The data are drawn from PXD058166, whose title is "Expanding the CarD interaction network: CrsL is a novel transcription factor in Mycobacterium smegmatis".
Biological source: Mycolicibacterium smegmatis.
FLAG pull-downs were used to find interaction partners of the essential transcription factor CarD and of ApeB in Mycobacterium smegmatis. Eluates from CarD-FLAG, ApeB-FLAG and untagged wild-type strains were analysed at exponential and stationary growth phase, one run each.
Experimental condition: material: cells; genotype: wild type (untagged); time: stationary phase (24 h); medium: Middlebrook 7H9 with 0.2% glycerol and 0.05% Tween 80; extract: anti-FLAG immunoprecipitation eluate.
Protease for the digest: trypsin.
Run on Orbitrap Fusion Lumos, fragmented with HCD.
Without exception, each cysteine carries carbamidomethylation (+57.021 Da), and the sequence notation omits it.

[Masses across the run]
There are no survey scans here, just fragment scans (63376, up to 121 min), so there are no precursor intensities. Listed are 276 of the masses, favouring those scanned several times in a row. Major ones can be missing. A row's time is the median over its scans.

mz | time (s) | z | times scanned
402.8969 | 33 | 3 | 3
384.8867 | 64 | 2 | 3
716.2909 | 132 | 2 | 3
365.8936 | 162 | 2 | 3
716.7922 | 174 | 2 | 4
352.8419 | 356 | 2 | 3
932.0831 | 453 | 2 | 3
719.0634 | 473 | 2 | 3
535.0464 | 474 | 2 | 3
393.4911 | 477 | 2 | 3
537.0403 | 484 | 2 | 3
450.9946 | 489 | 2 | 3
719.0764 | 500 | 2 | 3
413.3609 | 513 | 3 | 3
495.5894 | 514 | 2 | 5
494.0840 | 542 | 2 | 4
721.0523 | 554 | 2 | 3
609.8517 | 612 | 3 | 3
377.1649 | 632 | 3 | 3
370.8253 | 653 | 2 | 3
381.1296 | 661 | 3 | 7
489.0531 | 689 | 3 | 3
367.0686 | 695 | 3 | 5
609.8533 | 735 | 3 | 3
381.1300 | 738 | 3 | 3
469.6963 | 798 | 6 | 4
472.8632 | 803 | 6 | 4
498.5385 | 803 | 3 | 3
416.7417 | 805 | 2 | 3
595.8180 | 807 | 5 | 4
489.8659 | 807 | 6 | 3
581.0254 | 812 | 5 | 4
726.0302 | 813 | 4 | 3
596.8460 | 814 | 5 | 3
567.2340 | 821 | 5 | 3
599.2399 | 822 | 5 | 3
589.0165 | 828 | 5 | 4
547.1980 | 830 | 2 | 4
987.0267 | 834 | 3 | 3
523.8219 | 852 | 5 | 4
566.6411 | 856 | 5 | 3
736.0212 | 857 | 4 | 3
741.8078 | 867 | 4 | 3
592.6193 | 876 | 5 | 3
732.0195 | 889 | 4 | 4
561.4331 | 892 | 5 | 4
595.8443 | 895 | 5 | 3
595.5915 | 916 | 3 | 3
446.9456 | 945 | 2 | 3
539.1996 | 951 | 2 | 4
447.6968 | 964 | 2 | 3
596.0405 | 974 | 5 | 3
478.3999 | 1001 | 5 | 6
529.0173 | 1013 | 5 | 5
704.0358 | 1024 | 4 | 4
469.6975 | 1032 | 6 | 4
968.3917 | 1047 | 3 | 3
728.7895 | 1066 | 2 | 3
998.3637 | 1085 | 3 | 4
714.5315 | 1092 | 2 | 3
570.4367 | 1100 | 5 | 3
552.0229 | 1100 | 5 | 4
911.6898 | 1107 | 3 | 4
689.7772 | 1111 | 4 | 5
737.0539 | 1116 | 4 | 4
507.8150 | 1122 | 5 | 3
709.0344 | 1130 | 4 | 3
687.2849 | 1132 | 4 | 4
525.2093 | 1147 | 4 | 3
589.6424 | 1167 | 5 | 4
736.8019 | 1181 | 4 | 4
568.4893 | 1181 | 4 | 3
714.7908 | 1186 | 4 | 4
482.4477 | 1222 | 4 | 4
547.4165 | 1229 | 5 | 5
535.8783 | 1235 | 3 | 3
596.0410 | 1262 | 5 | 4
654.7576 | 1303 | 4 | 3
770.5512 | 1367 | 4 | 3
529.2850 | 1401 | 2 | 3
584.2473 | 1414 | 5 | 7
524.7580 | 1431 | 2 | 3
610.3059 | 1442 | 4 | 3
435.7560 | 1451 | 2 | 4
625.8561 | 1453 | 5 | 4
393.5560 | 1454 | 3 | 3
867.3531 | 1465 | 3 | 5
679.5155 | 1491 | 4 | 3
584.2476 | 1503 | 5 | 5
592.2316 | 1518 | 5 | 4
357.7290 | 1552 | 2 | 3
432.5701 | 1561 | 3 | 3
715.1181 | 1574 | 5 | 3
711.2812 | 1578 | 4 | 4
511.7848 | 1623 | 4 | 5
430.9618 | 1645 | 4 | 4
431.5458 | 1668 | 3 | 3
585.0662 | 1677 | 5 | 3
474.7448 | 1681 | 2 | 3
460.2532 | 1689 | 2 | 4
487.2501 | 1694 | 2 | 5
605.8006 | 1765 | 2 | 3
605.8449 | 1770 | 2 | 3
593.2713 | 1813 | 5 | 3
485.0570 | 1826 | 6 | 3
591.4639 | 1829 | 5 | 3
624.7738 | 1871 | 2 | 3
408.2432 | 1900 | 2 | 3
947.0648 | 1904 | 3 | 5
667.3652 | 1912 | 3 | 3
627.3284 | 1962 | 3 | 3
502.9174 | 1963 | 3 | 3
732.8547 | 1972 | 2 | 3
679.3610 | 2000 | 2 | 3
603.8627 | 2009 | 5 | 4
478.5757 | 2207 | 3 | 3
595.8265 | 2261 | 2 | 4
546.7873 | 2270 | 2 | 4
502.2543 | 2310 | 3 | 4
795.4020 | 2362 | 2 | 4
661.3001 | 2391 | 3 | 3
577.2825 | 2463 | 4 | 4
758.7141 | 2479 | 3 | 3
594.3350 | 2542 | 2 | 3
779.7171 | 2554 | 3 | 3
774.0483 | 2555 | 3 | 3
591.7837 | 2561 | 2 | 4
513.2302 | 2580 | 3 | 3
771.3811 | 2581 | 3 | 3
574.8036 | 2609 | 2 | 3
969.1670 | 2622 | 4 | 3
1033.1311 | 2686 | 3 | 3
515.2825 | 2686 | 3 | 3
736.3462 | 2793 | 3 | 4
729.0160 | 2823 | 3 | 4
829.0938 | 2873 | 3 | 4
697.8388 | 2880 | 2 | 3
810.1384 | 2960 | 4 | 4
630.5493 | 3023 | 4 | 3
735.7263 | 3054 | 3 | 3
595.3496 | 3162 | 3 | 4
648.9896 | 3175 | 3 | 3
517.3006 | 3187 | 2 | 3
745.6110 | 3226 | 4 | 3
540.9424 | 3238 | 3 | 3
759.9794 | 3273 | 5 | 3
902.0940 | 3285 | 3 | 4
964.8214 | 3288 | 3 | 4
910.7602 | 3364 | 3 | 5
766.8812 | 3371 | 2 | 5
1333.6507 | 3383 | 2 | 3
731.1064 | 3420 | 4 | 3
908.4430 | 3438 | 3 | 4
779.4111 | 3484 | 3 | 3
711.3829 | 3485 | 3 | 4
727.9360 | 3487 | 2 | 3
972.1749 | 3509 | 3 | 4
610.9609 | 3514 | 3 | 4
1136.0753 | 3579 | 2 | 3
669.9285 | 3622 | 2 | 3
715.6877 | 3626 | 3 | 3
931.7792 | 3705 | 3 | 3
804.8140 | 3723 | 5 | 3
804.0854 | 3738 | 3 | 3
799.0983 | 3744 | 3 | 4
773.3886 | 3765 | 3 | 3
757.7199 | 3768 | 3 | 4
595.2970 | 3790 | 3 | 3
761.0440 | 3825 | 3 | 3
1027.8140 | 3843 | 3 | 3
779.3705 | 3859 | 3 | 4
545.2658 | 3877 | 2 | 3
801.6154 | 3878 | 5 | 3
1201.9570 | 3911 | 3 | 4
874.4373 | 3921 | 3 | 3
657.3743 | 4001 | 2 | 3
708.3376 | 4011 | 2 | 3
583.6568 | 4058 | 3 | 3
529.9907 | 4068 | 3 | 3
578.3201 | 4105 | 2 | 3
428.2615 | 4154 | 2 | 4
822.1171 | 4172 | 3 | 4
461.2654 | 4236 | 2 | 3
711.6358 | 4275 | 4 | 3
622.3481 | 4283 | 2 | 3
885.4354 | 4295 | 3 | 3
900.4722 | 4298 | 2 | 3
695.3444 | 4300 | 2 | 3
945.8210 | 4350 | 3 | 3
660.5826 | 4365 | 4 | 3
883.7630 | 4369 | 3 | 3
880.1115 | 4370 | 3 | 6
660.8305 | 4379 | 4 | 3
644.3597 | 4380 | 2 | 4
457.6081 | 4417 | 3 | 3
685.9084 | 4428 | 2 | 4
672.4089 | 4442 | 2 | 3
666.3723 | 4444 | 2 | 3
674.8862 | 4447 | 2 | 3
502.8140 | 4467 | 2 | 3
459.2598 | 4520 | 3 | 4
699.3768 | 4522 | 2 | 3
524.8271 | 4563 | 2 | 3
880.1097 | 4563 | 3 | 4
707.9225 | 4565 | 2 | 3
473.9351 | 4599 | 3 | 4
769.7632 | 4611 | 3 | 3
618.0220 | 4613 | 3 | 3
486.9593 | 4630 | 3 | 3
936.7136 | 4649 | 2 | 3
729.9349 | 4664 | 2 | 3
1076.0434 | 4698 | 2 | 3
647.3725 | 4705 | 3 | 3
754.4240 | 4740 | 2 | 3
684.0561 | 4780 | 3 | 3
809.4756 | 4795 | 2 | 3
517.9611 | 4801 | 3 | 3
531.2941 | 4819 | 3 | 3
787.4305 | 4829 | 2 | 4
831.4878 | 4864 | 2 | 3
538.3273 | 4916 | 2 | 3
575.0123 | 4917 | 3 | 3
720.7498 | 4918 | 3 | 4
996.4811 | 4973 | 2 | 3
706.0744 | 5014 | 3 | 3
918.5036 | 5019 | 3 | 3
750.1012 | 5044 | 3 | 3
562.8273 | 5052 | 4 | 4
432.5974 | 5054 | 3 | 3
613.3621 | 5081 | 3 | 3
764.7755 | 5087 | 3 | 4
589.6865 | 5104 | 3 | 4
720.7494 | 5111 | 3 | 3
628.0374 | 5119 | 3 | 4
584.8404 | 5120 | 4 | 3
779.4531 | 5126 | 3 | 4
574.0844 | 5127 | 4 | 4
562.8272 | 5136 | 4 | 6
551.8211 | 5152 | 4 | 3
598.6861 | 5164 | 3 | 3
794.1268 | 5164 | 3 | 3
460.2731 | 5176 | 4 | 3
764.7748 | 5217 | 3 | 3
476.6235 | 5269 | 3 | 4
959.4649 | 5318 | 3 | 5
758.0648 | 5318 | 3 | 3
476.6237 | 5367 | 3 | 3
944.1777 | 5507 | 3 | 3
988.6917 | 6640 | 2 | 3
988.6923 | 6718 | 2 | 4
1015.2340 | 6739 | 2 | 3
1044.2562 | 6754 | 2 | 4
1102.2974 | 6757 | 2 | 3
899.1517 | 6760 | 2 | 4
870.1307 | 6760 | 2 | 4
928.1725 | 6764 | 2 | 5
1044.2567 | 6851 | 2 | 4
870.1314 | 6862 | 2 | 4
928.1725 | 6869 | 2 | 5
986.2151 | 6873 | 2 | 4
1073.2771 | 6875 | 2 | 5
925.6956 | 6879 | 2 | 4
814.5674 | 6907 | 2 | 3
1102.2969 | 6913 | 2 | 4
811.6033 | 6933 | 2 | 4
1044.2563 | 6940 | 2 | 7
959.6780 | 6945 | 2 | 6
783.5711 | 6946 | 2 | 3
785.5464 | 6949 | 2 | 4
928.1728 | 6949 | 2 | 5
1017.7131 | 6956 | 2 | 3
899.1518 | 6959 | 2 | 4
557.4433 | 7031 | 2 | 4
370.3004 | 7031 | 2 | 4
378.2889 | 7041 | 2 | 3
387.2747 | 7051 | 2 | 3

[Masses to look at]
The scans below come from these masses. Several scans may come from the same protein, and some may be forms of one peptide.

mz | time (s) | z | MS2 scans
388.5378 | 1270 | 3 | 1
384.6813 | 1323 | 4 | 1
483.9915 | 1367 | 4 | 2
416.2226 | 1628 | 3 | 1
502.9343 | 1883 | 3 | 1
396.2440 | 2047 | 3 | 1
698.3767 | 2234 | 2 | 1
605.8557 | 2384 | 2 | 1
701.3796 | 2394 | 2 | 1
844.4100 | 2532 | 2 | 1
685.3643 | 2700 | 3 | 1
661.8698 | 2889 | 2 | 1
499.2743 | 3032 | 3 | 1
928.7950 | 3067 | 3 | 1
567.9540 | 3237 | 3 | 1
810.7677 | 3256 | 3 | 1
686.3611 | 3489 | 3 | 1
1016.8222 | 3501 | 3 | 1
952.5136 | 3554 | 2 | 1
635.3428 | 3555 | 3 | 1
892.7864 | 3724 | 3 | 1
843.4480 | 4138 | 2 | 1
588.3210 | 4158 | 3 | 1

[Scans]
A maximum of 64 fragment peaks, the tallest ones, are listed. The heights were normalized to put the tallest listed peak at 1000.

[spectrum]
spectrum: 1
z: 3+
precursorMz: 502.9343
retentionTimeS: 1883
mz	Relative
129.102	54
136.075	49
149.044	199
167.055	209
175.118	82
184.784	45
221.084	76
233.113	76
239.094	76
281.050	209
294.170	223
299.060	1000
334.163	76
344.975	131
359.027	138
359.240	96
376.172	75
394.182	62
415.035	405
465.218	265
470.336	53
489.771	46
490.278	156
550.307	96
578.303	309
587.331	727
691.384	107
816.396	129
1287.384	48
First choice: HQQAILNDPMAIR
Confidence in the match: 0.99
Other contenders: none
From: O-methyltransferase Omt (omt, I7GBD4)
Interpreted peaks:
- 587.331: y5+
- 578.303: b5+
- 465.218: b4+
- 294.170: y5++
- 490.278: y4+
- 816.396: y7+
- 691.384: b6+
- 550.307: a5+
- 359.240: y3+
- 175.118: y1+
- 233.113: b4++
- 376.172: b3-H2O+
- 394.182: b3+

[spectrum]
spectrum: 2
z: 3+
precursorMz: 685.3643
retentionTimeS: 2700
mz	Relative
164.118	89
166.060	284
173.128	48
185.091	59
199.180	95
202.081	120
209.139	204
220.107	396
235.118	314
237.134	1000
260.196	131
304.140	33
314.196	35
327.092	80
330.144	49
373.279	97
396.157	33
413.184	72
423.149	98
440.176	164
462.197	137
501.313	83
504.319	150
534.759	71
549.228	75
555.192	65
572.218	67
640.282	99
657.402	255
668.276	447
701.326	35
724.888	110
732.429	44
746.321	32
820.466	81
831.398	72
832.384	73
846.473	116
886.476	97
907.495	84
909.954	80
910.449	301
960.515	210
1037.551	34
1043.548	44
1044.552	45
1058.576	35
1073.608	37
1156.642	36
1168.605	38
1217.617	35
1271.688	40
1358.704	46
First choice: LLYRNPEFNSYGVLNVR
Confidence in the match: 0.90
Other contenders: none
From: Putative aliphatic sulfonates-binding protein (MSMEI_0535, I7G200)
Interpreted peaks:
- 657.402: y6+
- 886.476: b7+
- 199.180: a2+
- 907.495: y8+
- 501.313: y4+
- 820.466: y7+
- 1168.605: y10+

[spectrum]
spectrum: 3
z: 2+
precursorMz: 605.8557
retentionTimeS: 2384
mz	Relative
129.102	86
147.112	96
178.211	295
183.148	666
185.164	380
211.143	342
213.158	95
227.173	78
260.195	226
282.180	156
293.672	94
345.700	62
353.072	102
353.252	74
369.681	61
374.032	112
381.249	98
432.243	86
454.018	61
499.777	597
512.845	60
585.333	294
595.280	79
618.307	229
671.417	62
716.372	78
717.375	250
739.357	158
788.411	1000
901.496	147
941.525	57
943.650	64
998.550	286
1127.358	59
First choice: IVPIAVADGDIK
Confidence in the match: 0.99
Other contenders: none
From: Putative aliphatic sulfonates-binding protein (MSMEI_0535, I7G200)
Interpreted peaks:
- 788.411: y8+
- 183.148: internal-PI-CO
- 499.777: y10++
- 185.164: a2+
- 211.143: internal-PI
- 998.550: y10+
- 717.375: y7+
- 618.307: y6+
- 260.195: y2+
- 282.180: internal-PIA
- 901.496: y9+
- 381.249: internal-VPIA
- 147.112: y1+
- 213.158: b2+
- 129.102: y1-H2O+
- 432.243: y4+

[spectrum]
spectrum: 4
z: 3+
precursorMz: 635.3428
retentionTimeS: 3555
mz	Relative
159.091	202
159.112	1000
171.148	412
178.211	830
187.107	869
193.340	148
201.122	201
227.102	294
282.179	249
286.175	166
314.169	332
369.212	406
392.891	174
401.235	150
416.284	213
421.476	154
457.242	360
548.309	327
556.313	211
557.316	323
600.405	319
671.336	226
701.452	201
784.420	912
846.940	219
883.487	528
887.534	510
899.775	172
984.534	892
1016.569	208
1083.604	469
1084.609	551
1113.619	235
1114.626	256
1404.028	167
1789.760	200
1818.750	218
First choice: VVDVYSQPEWTALVVAK
Confidence in the match: 0.99
Other contenders: none
From: Putative aliphatic sulfonates-binding protein (MSMEI_0535, I7G200)
Interpreted peaks:
- 159.112: y3++
- 887.534: y8+
- 171.148: a2+
- 314.169: b3+
- 548.309: y10-H2O++
- 557.316: y10++
- 600.405: y6+
- 1114.626: y10+ isotope
- 1113.619: y10+
- 416.284: y4+
- 1016.569: y9+
- 159.091: imm(W)
- 701.452: y7+
- 201.122: y2-NH3+
- 286.175: a3+

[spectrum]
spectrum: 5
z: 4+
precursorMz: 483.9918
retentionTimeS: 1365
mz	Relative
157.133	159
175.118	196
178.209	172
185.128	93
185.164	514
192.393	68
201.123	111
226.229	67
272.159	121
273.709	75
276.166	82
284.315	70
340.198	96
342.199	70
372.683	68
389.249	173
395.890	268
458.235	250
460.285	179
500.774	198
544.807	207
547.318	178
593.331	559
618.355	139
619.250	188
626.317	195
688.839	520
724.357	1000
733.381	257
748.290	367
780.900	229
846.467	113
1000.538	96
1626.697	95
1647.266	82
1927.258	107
First choice: MDRSEEPGGKIDASALTR
Confidence in the match: 0.99
Other contenders: none
From: O-methyltransferase Omt (omt, I7GBD4)
Interpreted peaks:
- 593.331: y12++
- 748.290: b6+
- 395.890: y12+++
- 733.381: y7+
- 544.807: y11++
- 175.118: y1+
- 619.250: b5+
- 460.285: y4+
- 547.318: y5+
- 389.249: y3+
- 618.355: y6+
- 272.159: internal-SAL
- 846.467: y8+
- 340.198: internal-PGGK
- 276.166: y2+

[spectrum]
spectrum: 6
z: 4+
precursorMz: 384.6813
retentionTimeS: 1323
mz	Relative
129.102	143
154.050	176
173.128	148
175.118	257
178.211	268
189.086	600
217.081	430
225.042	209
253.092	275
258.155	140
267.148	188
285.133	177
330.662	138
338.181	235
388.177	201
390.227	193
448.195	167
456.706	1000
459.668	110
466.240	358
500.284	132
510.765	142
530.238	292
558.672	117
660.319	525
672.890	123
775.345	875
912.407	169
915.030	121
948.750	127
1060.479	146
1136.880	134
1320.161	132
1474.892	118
First choice: LSEFFHDGHQYR
Confidence in the match: 0.99
Other contenders: none
From: DoxX (MSMEI_2310, I7FB63)
Interpreted peaks:
- 456.706: y7++
- 775.345: y6+
- 189.086: internal-SE-CO
- 660.319: y5+
- 217.081: internal-SE
- 466.240: y3+
- 530.238: y8++
- 253.092: internal-HD
- 175.118: y1+
- 338.181: y2+
- 388.177: y6++
- 285.133: internal-FH
- 912.407: y7+
- 448.195: y7-NH3++
- 173.128: a2+
- 330.662: y5++

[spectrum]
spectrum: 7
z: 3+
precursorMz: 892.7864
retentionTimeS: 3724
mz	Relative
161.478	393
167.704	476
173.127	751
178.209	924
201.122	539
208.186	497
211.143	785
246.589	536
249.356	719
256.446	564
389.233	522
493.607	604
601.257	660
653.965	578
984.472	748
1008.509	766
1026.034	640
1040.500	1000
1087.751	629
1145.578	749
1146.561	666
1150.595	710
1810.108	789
First choice: SLGEPIIELGSTVDDAAGEAYDKVAR
Confidence in the match: 0.60
Other contenders: none
From: tRNA N6-adenosine threonylcarbamoyltransferase (tsaD, A0QSS1), if the peptide is right
Interpreted peaks:
- 1040.500: y20++
- 1008.509: y9+
- 173.127: a2+
- 1145.578: y22++
- 1150.595: y11+
- 201.122: b2+

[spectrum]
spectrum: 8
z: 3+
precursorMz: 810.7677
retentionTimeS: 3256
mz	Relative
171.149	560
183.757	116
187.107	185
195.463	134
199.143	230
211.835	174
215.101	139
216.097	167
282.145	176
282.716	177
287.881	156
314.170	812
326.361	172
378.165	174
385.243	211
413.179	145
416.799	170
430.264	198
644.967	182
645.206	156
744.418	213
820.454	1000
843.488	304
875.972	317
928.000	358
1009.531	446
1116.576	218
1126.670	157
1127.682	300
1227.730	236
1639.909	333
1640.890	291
Relative to scan 4, the neutral mass is about 526.27 Da heavier. Recurring here: that scan's b3+. Moved by the same mass, divided by the ion's charge: that scan's y6+ to 1126.670 (y11+ here), y7+ to 1227.730 (y12+ here), y10+ to 1639.909 (y15+ here), y10++ to 820.454 (y15++ here).
First choice: VVDVYSQPEWTALVVAKDSPVK
Confidence in the match: 0.90
Other contenders: none
From: Putative aliphatic sulfonates-binding protein (MSMEI_0535, I7G200)
Interpreted peaks:
- 820.454: y15++
- 314.170: b3+
- 171.149: a2+
- 1009.531: y18++
- 928.000: y17++
- 1639.909: y15+
- 875.972: y16-NH3++
- 843.488: y8+
- 1227.730: y12+
- 199.143: b2+
- 1116.576: y20++
- 744.418: y7+
- 385.243: internal-TALV
- 430.264: y4+
- 187.107: internal-VD-CO
- 378.165: internal-DVY
- 216.097: internal-SQ
- 1126.670: y11+
- 413.179: internal-PEW
- 215.101: internal-VD

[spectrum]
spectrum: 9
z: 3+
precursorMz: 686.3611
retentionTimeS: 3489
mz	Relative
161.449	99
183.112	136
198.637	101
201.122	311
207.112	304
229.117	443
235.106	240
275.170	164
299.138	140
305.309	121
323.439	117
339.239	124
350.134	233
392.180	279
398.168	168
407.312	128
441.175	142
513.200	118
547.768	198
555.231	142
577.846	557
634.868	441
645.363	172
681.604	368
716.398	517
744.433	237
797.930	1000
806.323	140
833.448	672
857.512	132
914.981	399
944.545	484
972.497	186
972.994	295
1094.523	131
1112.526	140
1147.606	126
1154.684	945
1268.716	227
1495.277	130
First choice: LDYAYYNPLSLVVRDQK
Confidence in the match: 0.99
Other contenders: none
From: Putative aliphatic sulfonates-binding protein (MSMEI_0535, I7G200)
Interpreted peaks:
- 797.930: y13++
- 1154.684: y10+
- 833.448: y14++
- 577.846: y10++
- 716.398: y12++
- 944.545: y8+
- 229.117: b2+
- 634.868: y11++
- 914.981: y15++
- 201.122: a2+
- 207.112: internal-YA-CO
- 972.994: y16++ isotope
- 392.180: b3+
- 235.106: internal-YA
- 744.433: y6+
- 350.134: internal-DYA
- 1268.716: y11+
- 972.497: y16++
- 645.363: y5+
- 398.168: internal-YAY
- 275.170: y2+
- 441.175: internal-YYN
- 857.512: y7+
- 513.200: internal-DYAY

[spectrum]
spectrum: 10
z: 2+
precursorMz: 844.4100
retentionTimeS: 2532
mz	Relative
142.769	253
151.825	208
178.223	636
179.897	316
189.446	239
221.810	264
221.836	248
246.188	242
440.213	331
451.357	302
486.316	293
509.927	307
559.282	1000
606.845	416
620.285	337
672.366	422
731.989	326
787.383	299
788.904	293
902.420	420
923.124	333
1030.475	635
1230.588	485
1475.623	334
First choice: ASLDASLQDDLPEASR
Confidence in the match: 0.90
Other contenders: none
From: Major facilitator superfamily MFS_1 (MSMEI_5542, I7G8K2)
Interpreted peaks:
- 559.282: y5+
- 1030.475: y9+
- 1230.588: y11+
- 672.366: y6+
- 902.420: y8+
- 440.213: b5-H2O+
- 787.383: y7+

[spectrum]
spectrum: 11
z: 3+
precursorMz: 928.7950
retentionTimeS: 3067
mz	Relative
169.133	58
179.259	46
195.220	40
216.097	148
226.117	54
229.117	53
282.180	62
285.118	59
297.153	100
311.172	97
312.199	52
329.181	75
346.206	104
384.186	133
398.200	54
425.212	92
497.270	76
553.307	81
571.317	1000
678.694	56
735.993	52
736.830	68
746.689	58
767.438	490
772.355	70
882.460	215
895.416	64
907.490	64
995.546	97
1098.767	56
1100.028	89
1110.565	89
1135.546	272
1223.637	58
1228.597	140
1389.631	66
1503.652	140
First choice: ISQSVAEEEMERTALDIDPVPGAAQK
Confidence in the match: 0.90
Other contenders: none
From: Putative aliphatic sulfonates-binding protein (MSMEI_0535, I7G200)
Interpreted peaks:
- 571.317: y6+
- 767.438: y8+
- 1135.546: y21++
- 882.460: y9+
- 216.097: internal-SQ
- 1228.597: y23++
- 346.206: y3+
- 297.153: internal-PGAA
- 311.172: b3-H2O+
- 995.546: y10+
- 425.212: internal-PGAAQ
- 1100.028: y20++
- 1110.565: y11+
- 497.270: b5-H2O+
- 329.181: b3+
- 772.355: b14-H2O++
- 736.830: b13-H2O++
- 1389.631: b12+
- 895.416: b16++
- 226.117: internal-PGA
- 398.200: b4-H2O+
- 229.117: internal-LD

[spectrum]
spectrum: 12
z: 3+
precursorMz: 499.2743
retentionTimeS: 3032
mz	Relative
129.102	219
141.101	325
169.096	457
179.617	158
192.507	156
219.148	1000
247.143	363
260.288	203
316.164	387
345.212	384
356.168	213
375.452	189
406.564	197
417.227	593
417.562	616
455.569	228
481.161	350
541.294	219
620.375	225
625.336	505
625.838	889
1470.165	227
First choice: VFPAFWQFKPTK
Confidence in the match: 0.90
Other contenders: none
From: O-methyltransferase Omt (omt, I7GBD4)
Interpreted peaks:
- 219.148: a2+
- 417.562: y10+++ isotope
- 417.227: y10+++
- 625.336: y10++
- 316.164: internal-FPA
- 345.212: y3+
- 247.143: b2+
- 620.375: y5+
- 129.102: y1-H2O+
- 541.294: y8++

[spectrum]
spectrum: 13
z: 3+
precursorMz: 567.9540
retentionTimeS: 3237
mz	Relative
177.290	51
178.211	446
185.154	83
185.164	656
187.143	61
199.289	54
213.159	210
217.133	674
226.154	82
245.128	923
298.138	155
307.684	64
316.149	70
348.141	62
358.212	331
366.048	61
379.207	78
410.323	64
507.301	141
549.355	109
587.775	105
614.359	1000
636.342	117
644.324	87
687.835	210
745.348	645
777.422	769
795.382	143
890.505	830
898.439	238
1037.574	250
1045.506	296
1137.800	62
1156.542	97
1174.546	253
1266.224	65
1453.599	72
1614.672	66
First choice: LVDSIEFDFEKFGR
Confidence in the match: 0.99
Other contenders: none
From: O-methyltransferase Omt (omt, I7GBD4)
Interpreted peaks:
- 185.164: a2+
- 745.348: y12++
- 1045.506: y8+
- 1174.546: y9+
- 898.439: y7+
- 687.835: y11++
- 213.159: b2+
- 298.138: internal-DSI-H2O
- 507.301: y4+
- 636.342: y5+
- 587.775: y9++
- 1156.542: y9-H2O+
- 644.324: y10++
- 379.207: y3+
- 316.149: internal-DSI

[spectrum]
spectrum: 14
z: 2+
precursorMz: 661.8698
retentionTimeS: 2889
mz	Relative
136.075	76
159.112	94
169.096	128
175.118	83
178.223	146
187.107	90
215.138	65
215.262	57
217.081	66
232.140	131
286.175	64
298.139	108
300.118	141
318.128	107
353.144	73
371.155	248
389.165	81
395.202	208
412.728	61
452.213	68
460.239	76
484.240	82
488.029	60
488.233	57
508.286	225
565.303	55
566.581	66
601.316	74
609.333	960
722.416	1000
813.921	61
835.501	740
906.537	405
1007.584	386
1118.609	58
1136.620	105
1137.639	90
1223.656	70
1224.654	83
First choice: VSETALLTLYGR
Confidence in the match: 0.99
Other contenders: none
From: O-methyltransferase Omt (omt, I7GBD4)
Interpreted peaks:
- 722.416: y6+
- 609.333: y5+
- 835.501: y7+
- 906.537: y8+
- 1007.584: y9+
- 508.286: y4+
- 395.202: y3+
- 300.118: internal-SET-H2O
- 232.140: y2+
- 169.096: b2-H2O+
- 298.139: b3-H2O+
- 318.128: internal-SET
- 1136.620: y10+
- 159.112: a2+
- 187.107: b2+
- 175.118: y1+
- 1224.654: y11+ isotope
- 389.165: internal-SETA
- 460.239: a5+
- 136.075: imm(Y)
- 601.316: b6+
- 1223.656: y11+
- 217.081: internal-SE
- 215.138: internal-LT
- 286.175: internal-TAL
- 1118.609: y10-H2O+
- 488.233: b5+

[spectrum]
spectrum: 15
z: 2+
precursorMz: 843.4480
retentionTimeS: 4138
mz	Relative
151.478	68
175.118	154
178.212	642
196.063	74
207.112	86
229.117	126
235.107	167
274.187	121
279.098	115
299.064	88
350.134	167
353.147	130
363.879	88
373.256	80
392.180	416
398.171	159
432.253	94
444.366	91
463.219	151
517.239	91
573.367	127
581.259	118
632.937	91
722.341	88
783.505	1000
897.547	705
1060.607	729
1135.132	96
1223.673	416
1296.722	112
Compared with scan 9, the neutral mass is about 371.18 Da lighter. Recurring here: that scan's b2+ and b3+. Moved by the same mass: scan 9's y5+ to 274.187 (y2+ here), y6+ to 373.256 (y3+ here), y8+ to 573.367 (y5+ here), y10+ to 783.505 (y7+ here), y11+ to 897.547 (y8+ here).
First choice: LDYAYYNPLSLVVR
Confidence in the match: 0.99
Other contenders: none
From: Putative aliphatic sulfonates-binding protein (MSMEI_0535, I7G200)
Interpreted peaks:
- 783.505: y7+
- 1060.607: y9+
- 897.547: y8+
- 1223.673: y10+
- 392.180: b3+
- 235.107: internal-YA
- 350.134: internal-DYA
- 398.171: internal-YAY
- 175.118: y1+
- 463.219: b4+
- 573.367: y5+
- 229.117: b2+
- 274.187: y2+
- 279.098: internal-DY
- 207.112: internal-YA-CO
- 373.256: y3+

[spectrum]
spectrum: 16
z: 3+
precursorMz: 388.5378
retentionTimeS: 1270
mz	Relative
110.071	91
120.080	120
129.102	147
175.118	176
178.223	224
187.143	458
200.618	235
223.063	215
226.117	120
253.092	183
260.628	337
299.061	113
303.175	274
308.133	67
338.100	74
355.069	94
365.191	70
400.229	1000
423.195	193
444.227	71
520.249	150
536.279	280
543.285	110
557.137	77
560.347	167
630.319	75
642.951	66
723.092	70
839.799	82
First choice: AVHDLPMPAGR
Confidence in the match: 0.99
Other contenders: none
From: O-methyltransferase Omt (omt, I7GBD4)
Interpreted peaks:
- 400.229: y4+
- 536.279: b5+
- 303.175: y3+
- 200.618: y4++
- 423.195: b4+
- 253.092: internal-HD
- 175.118: y1+
- 226.117: internal-PAG
- 110.071: imm(H)

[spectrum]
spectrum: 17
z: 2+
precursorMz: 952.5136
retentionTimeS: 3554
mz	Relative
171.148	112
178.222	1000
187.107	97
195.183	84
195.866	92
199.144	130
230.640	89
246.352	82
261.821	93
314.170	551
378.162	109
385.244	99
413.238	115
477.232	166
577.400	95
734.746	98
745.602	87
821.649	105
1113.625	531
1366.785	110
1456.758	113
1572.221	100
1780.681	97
Compared with scan 8, this peptide measures about 526.27 Da lighter. Shared peaks include scan 8's b2+ and b3+. Shifted by that mass: scan 8's y15+ to 1113.625 (y10+ here).
First choice: VVDVYSQPEWTALVVAK
Confidence in the match: 0.90
Other contenders: none
From: Putative aliphatic sulfonates-binding protein (MSMEI_0535, I7G200)
Interpreted peaks:
- 314.170: b3+
- 1113.625: y10+
- 477.232: internal-VDVY
- 199.144: b2+
- 413.238: b4+
- 171.148: a2+
- 385.244: a4+

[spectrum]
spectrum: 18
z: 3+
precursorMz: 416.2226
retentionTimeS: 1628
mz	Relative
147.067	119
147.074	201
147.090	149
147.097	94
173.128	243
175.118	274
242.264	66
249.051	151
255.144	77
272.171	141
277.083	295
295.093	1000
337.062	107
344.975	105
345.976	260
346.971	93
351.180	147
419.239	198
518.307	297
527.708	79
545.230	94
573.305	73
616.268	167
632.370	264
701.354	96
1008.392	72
First choice: TGDRDAIVFPR
Confidence in the match: 0.99
Other contenders: none
From: tRNA N6-adenosine threonylcarbamoyltransferase (tsaD, A0QSS1)
Interpreted peaks:
- 518.307: y4+
- 175.118: y1+
- 419.239: y3+
- 616.268: b6+
- 272.171: y2+
- 545.230: b5+
- 255.144: y2-NH3+
- 573.305: y10++

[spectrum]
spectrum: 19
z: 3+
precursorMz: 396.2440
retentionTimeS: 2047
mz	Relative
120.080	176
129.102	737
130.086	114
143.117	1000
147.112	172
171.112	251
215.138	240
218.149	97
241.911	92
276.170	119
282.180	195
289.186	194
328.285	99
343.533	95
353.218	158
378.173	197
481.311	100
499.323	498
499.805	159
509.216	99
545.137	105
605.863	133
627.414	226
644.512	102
First choice: AVELFKPLAAK
Confidence in the match: 0.99
Other contenders: none
From: Phosphoribosylformylglycinamidine cyclo-ligase (purM, A0R4D8)
Interpreted peaks:
- 143.117: a2+
- 129.102: y1-H2O+
- 499.323: y5+
- 171.112: b2+
- 627.414: y6+
- 282.180: internal-PLA
- 289.186: y3+
- 120.080: imm(F)
- 147.112: y1+
- 499.805: y9-H2O++
- 353.218: internal-PLAA
- 276.170: internal-FK
- 130.086: y1-NH3+
- 218.149: y2+

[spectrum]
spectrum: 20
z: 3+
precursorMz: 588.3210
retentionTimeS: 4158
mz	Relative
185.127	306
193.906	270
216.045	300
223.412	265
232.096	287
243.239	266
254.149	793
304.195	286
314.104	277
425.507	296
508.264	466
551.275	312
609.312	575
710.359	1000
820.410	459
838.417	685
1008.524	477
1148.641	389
First choice: ATVVALAEGLQTTFWR
Confidence in the match: 0.90
Other contenders: none
From: O-methyltransferase Omt (omt, I7GBD4)
Interpreted peaks:
- 710.359: y5+
- 254.149: b3-H2O+
- 838.417: y6+
- 609.312: y4+
- 1008.524: y8+
- 508.264: y3+
- 820.410: y6-H2O+
- 185.127: internal-AL

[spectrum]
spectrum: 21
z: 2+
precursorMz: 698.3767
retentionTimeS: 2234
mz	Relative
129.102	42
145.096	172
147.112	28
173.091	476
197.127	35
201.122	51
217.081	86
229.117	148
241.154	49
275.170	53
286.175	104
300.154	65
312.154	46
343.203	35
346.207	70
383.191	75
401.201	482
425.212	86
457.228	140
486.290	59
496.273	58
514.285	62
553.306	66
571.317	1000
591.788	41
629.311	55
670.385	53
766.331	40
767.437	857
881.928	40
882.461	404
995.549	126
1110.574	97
Compared with scan 11, the neutral mass is about 1388.62 Da lighter. Shared peaks include that scan's y3+, y6+, y8+, y9+, y10+ and y11+.
First choice: TALDIDPVPGAAQK
Confidence in the match: 0.99
Other contenders: none
From: Putative aliphatic sulfonates-binding protein (MSMEI_0535, I7G200)
Interpreted peaks:
- 571.317: y6+
- 767.437: y8+
- 401.201: b4+
- 173.091: b2+
- 882.461: y9+
- 145.096: a2+
- 229.117: internal-LD
- 457.228: internal-LDID
- 995.549: y10+
- 286.175: b3+
- 1110.574: y11+
- 425.212: internal-PGAAQ
- 383.191: b4-H2O+
- 346.207: y3+
- 300.154: internal-ALD
- 514.285: b5+
- 486.290: a5+
- 496.273: b5-H2O+
- 629.311: b6+
- 275.170: y2+
- 670.385: y7+
- 201.122: internal-LD-CO
- 312.154: internal-DPV
- 129.102: y1-H2O+
- 197.127: internal-PV
- 147.112: y1+

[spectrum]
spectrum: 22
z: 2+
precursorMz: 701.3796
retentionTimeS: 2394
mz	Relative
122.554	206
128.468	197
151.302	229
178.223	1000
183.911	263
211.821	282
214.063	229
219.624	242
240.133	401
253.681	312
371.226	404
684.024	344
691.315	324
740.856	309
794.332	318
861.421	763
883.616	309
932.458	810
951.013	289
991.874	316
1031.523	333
First choice: VSAIVAGIAEGCVR
Confidence in the match: 0.90
Other contenders: none
From: Phosphoribosylformylglycinamidine cyclo-ligase (purM, A0R4D8)
Interpreted peaks:
- 932.458: y9+
- 861.421: y8+
- 371.226: b4+
- 240.133: b3-H2O+
- 1031.523: y10+
- 691.315: y6+

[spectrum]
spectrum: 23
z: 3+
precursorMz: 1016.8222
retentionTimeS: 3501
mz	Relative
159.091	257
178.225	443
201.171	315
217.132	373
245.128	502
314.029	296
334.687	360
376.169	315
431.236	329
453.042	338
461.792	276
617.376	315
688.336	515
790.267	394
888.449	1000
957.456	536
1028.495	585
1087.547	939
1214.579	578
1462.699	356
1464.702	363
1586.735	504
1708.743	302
First choice: TALERGDVDAWSGLDPFMAQTVQEQGAR
Confidence in the match: 0.90
Other contenders: none
From: Putative aliphatic sulfonates-binding protein (MSMEI_0535, I7G200)
Interpreted peaks:
- 888.449: y8+
- 1087.547: y10+
- 1028.495: b10+
- 1214.579: b11+
- 957.456: b9+
- 688.336: y6+
- 1586.735: b15+
- 245.128: internal-PF
- 217.132: internal-PF-CO
- 1462.699: y13+
- 431.236: y4+
- 376.169: internal-PFM
- 159.091: imm(W)

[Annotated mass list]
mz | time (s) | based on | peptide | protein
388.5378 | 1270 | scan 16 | AVHDLPMPAGR | omt
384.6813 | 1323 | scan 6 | LSEFFHDGHQYR | DoxX (I7FB63)
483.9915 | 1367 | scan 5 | MDRSEEPGGKIDASALTR | omt
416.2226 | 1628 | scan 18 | TGDRDAIVFPR | tsaD
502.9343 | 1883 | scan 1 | HQQAILNDPMAIR | omt
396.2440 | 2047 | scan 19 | AVELFKPLAAK | purM
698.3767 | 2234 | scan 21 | TALDIDPVPGAAQK | Putative aliphatic sulfonates-binding protein (I7G200)
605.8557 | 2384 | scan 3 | IVPIAVADGDIK | Putative aliphatic sulfonates-binding protein (I7G200)
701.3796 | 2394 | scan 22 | VSAIVAGIAEGCVR | purM
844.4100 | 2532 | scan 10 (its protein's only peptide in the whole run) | ASLDASLQDDLPEASR | Major facilitator superfamily MFS_1 (I7G8K2) (rests on one peptide)
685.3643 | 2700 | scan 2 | LLYRNPEFNSYGVLNVR | Putative aliphatic sulfonates-binding protein (I7G200)
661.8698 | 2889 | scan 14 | VSETALLTLYGR | omt
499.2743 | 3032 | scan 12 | VFPAFWQFKPTK | omt
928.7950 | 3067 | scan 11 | ISQSVAEEEMERTALDIDPVPGAAQK | Putative aliphatic sulfonates-binding protein (I7G200)
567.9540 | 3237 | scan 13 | LVDSIEFDFEKFGR | omt
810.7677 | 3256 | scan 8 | VVDVYSQPEWTALVVAKDSPVK | Putative aliphatic sulfonates-binding protein (I7G200)
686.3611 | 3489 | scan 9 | LDYAYYNPLSLVVRDQK | Putative aliphatic sulfonates-binding protein (I7G200)
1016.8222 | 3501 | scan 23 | TALERGDVDAWSGLDPFMAQTVQEQGAR | Putative aliphatic sulfonates-binding protein (I7G200)
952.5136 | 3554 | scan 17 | VVDVYSQPEWTALVVAK | Putative aliphatic sulfonates-binding protein (I7G200)
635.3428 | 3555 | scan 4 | VVDVYSQPEWTALVVAK | Putative aliphatic sulfonates-binding protein (I7G200)
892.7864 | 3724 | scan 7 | SLGEPIIELGSTVDDAAGEAYDKVAR (uncertain) | tsaD, if the peptide is right
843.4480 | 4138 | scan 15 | LDYAYYNPLSLVVR | Putative aliphatic sulfonates-binding protein (I7G200)
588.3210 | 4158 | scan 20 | ATVVALAEGLQTTFWR | omt

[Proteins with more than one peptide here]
- Scans 1, 5, 12, 13, 14, 16 and 20: 7 peptides of O-methyltransferase Omt (omt, I7GBD4). These scans cover residues 1-30, 36-62, 88-103, 240-250 and 257-268 of its 280 residues.
- Scans 2, 3, 4, 8, 9, 11, 15, 17, 21 and 23: 9 peptides of Putative aliphatic sulfonates-binding protein (MSMEI_0535, I7G200). These scans cover residues 36-52, 103-124, 172-216, 258-283 and 289-300 of its 322 residues.
- Scans 19 and 22: 2 peptides of Phosphoribosylformylglycinamidine cyclo-ligase (purM, A0R4D8). These scans cover residues 28-38 and 125-138 of its 360 residues.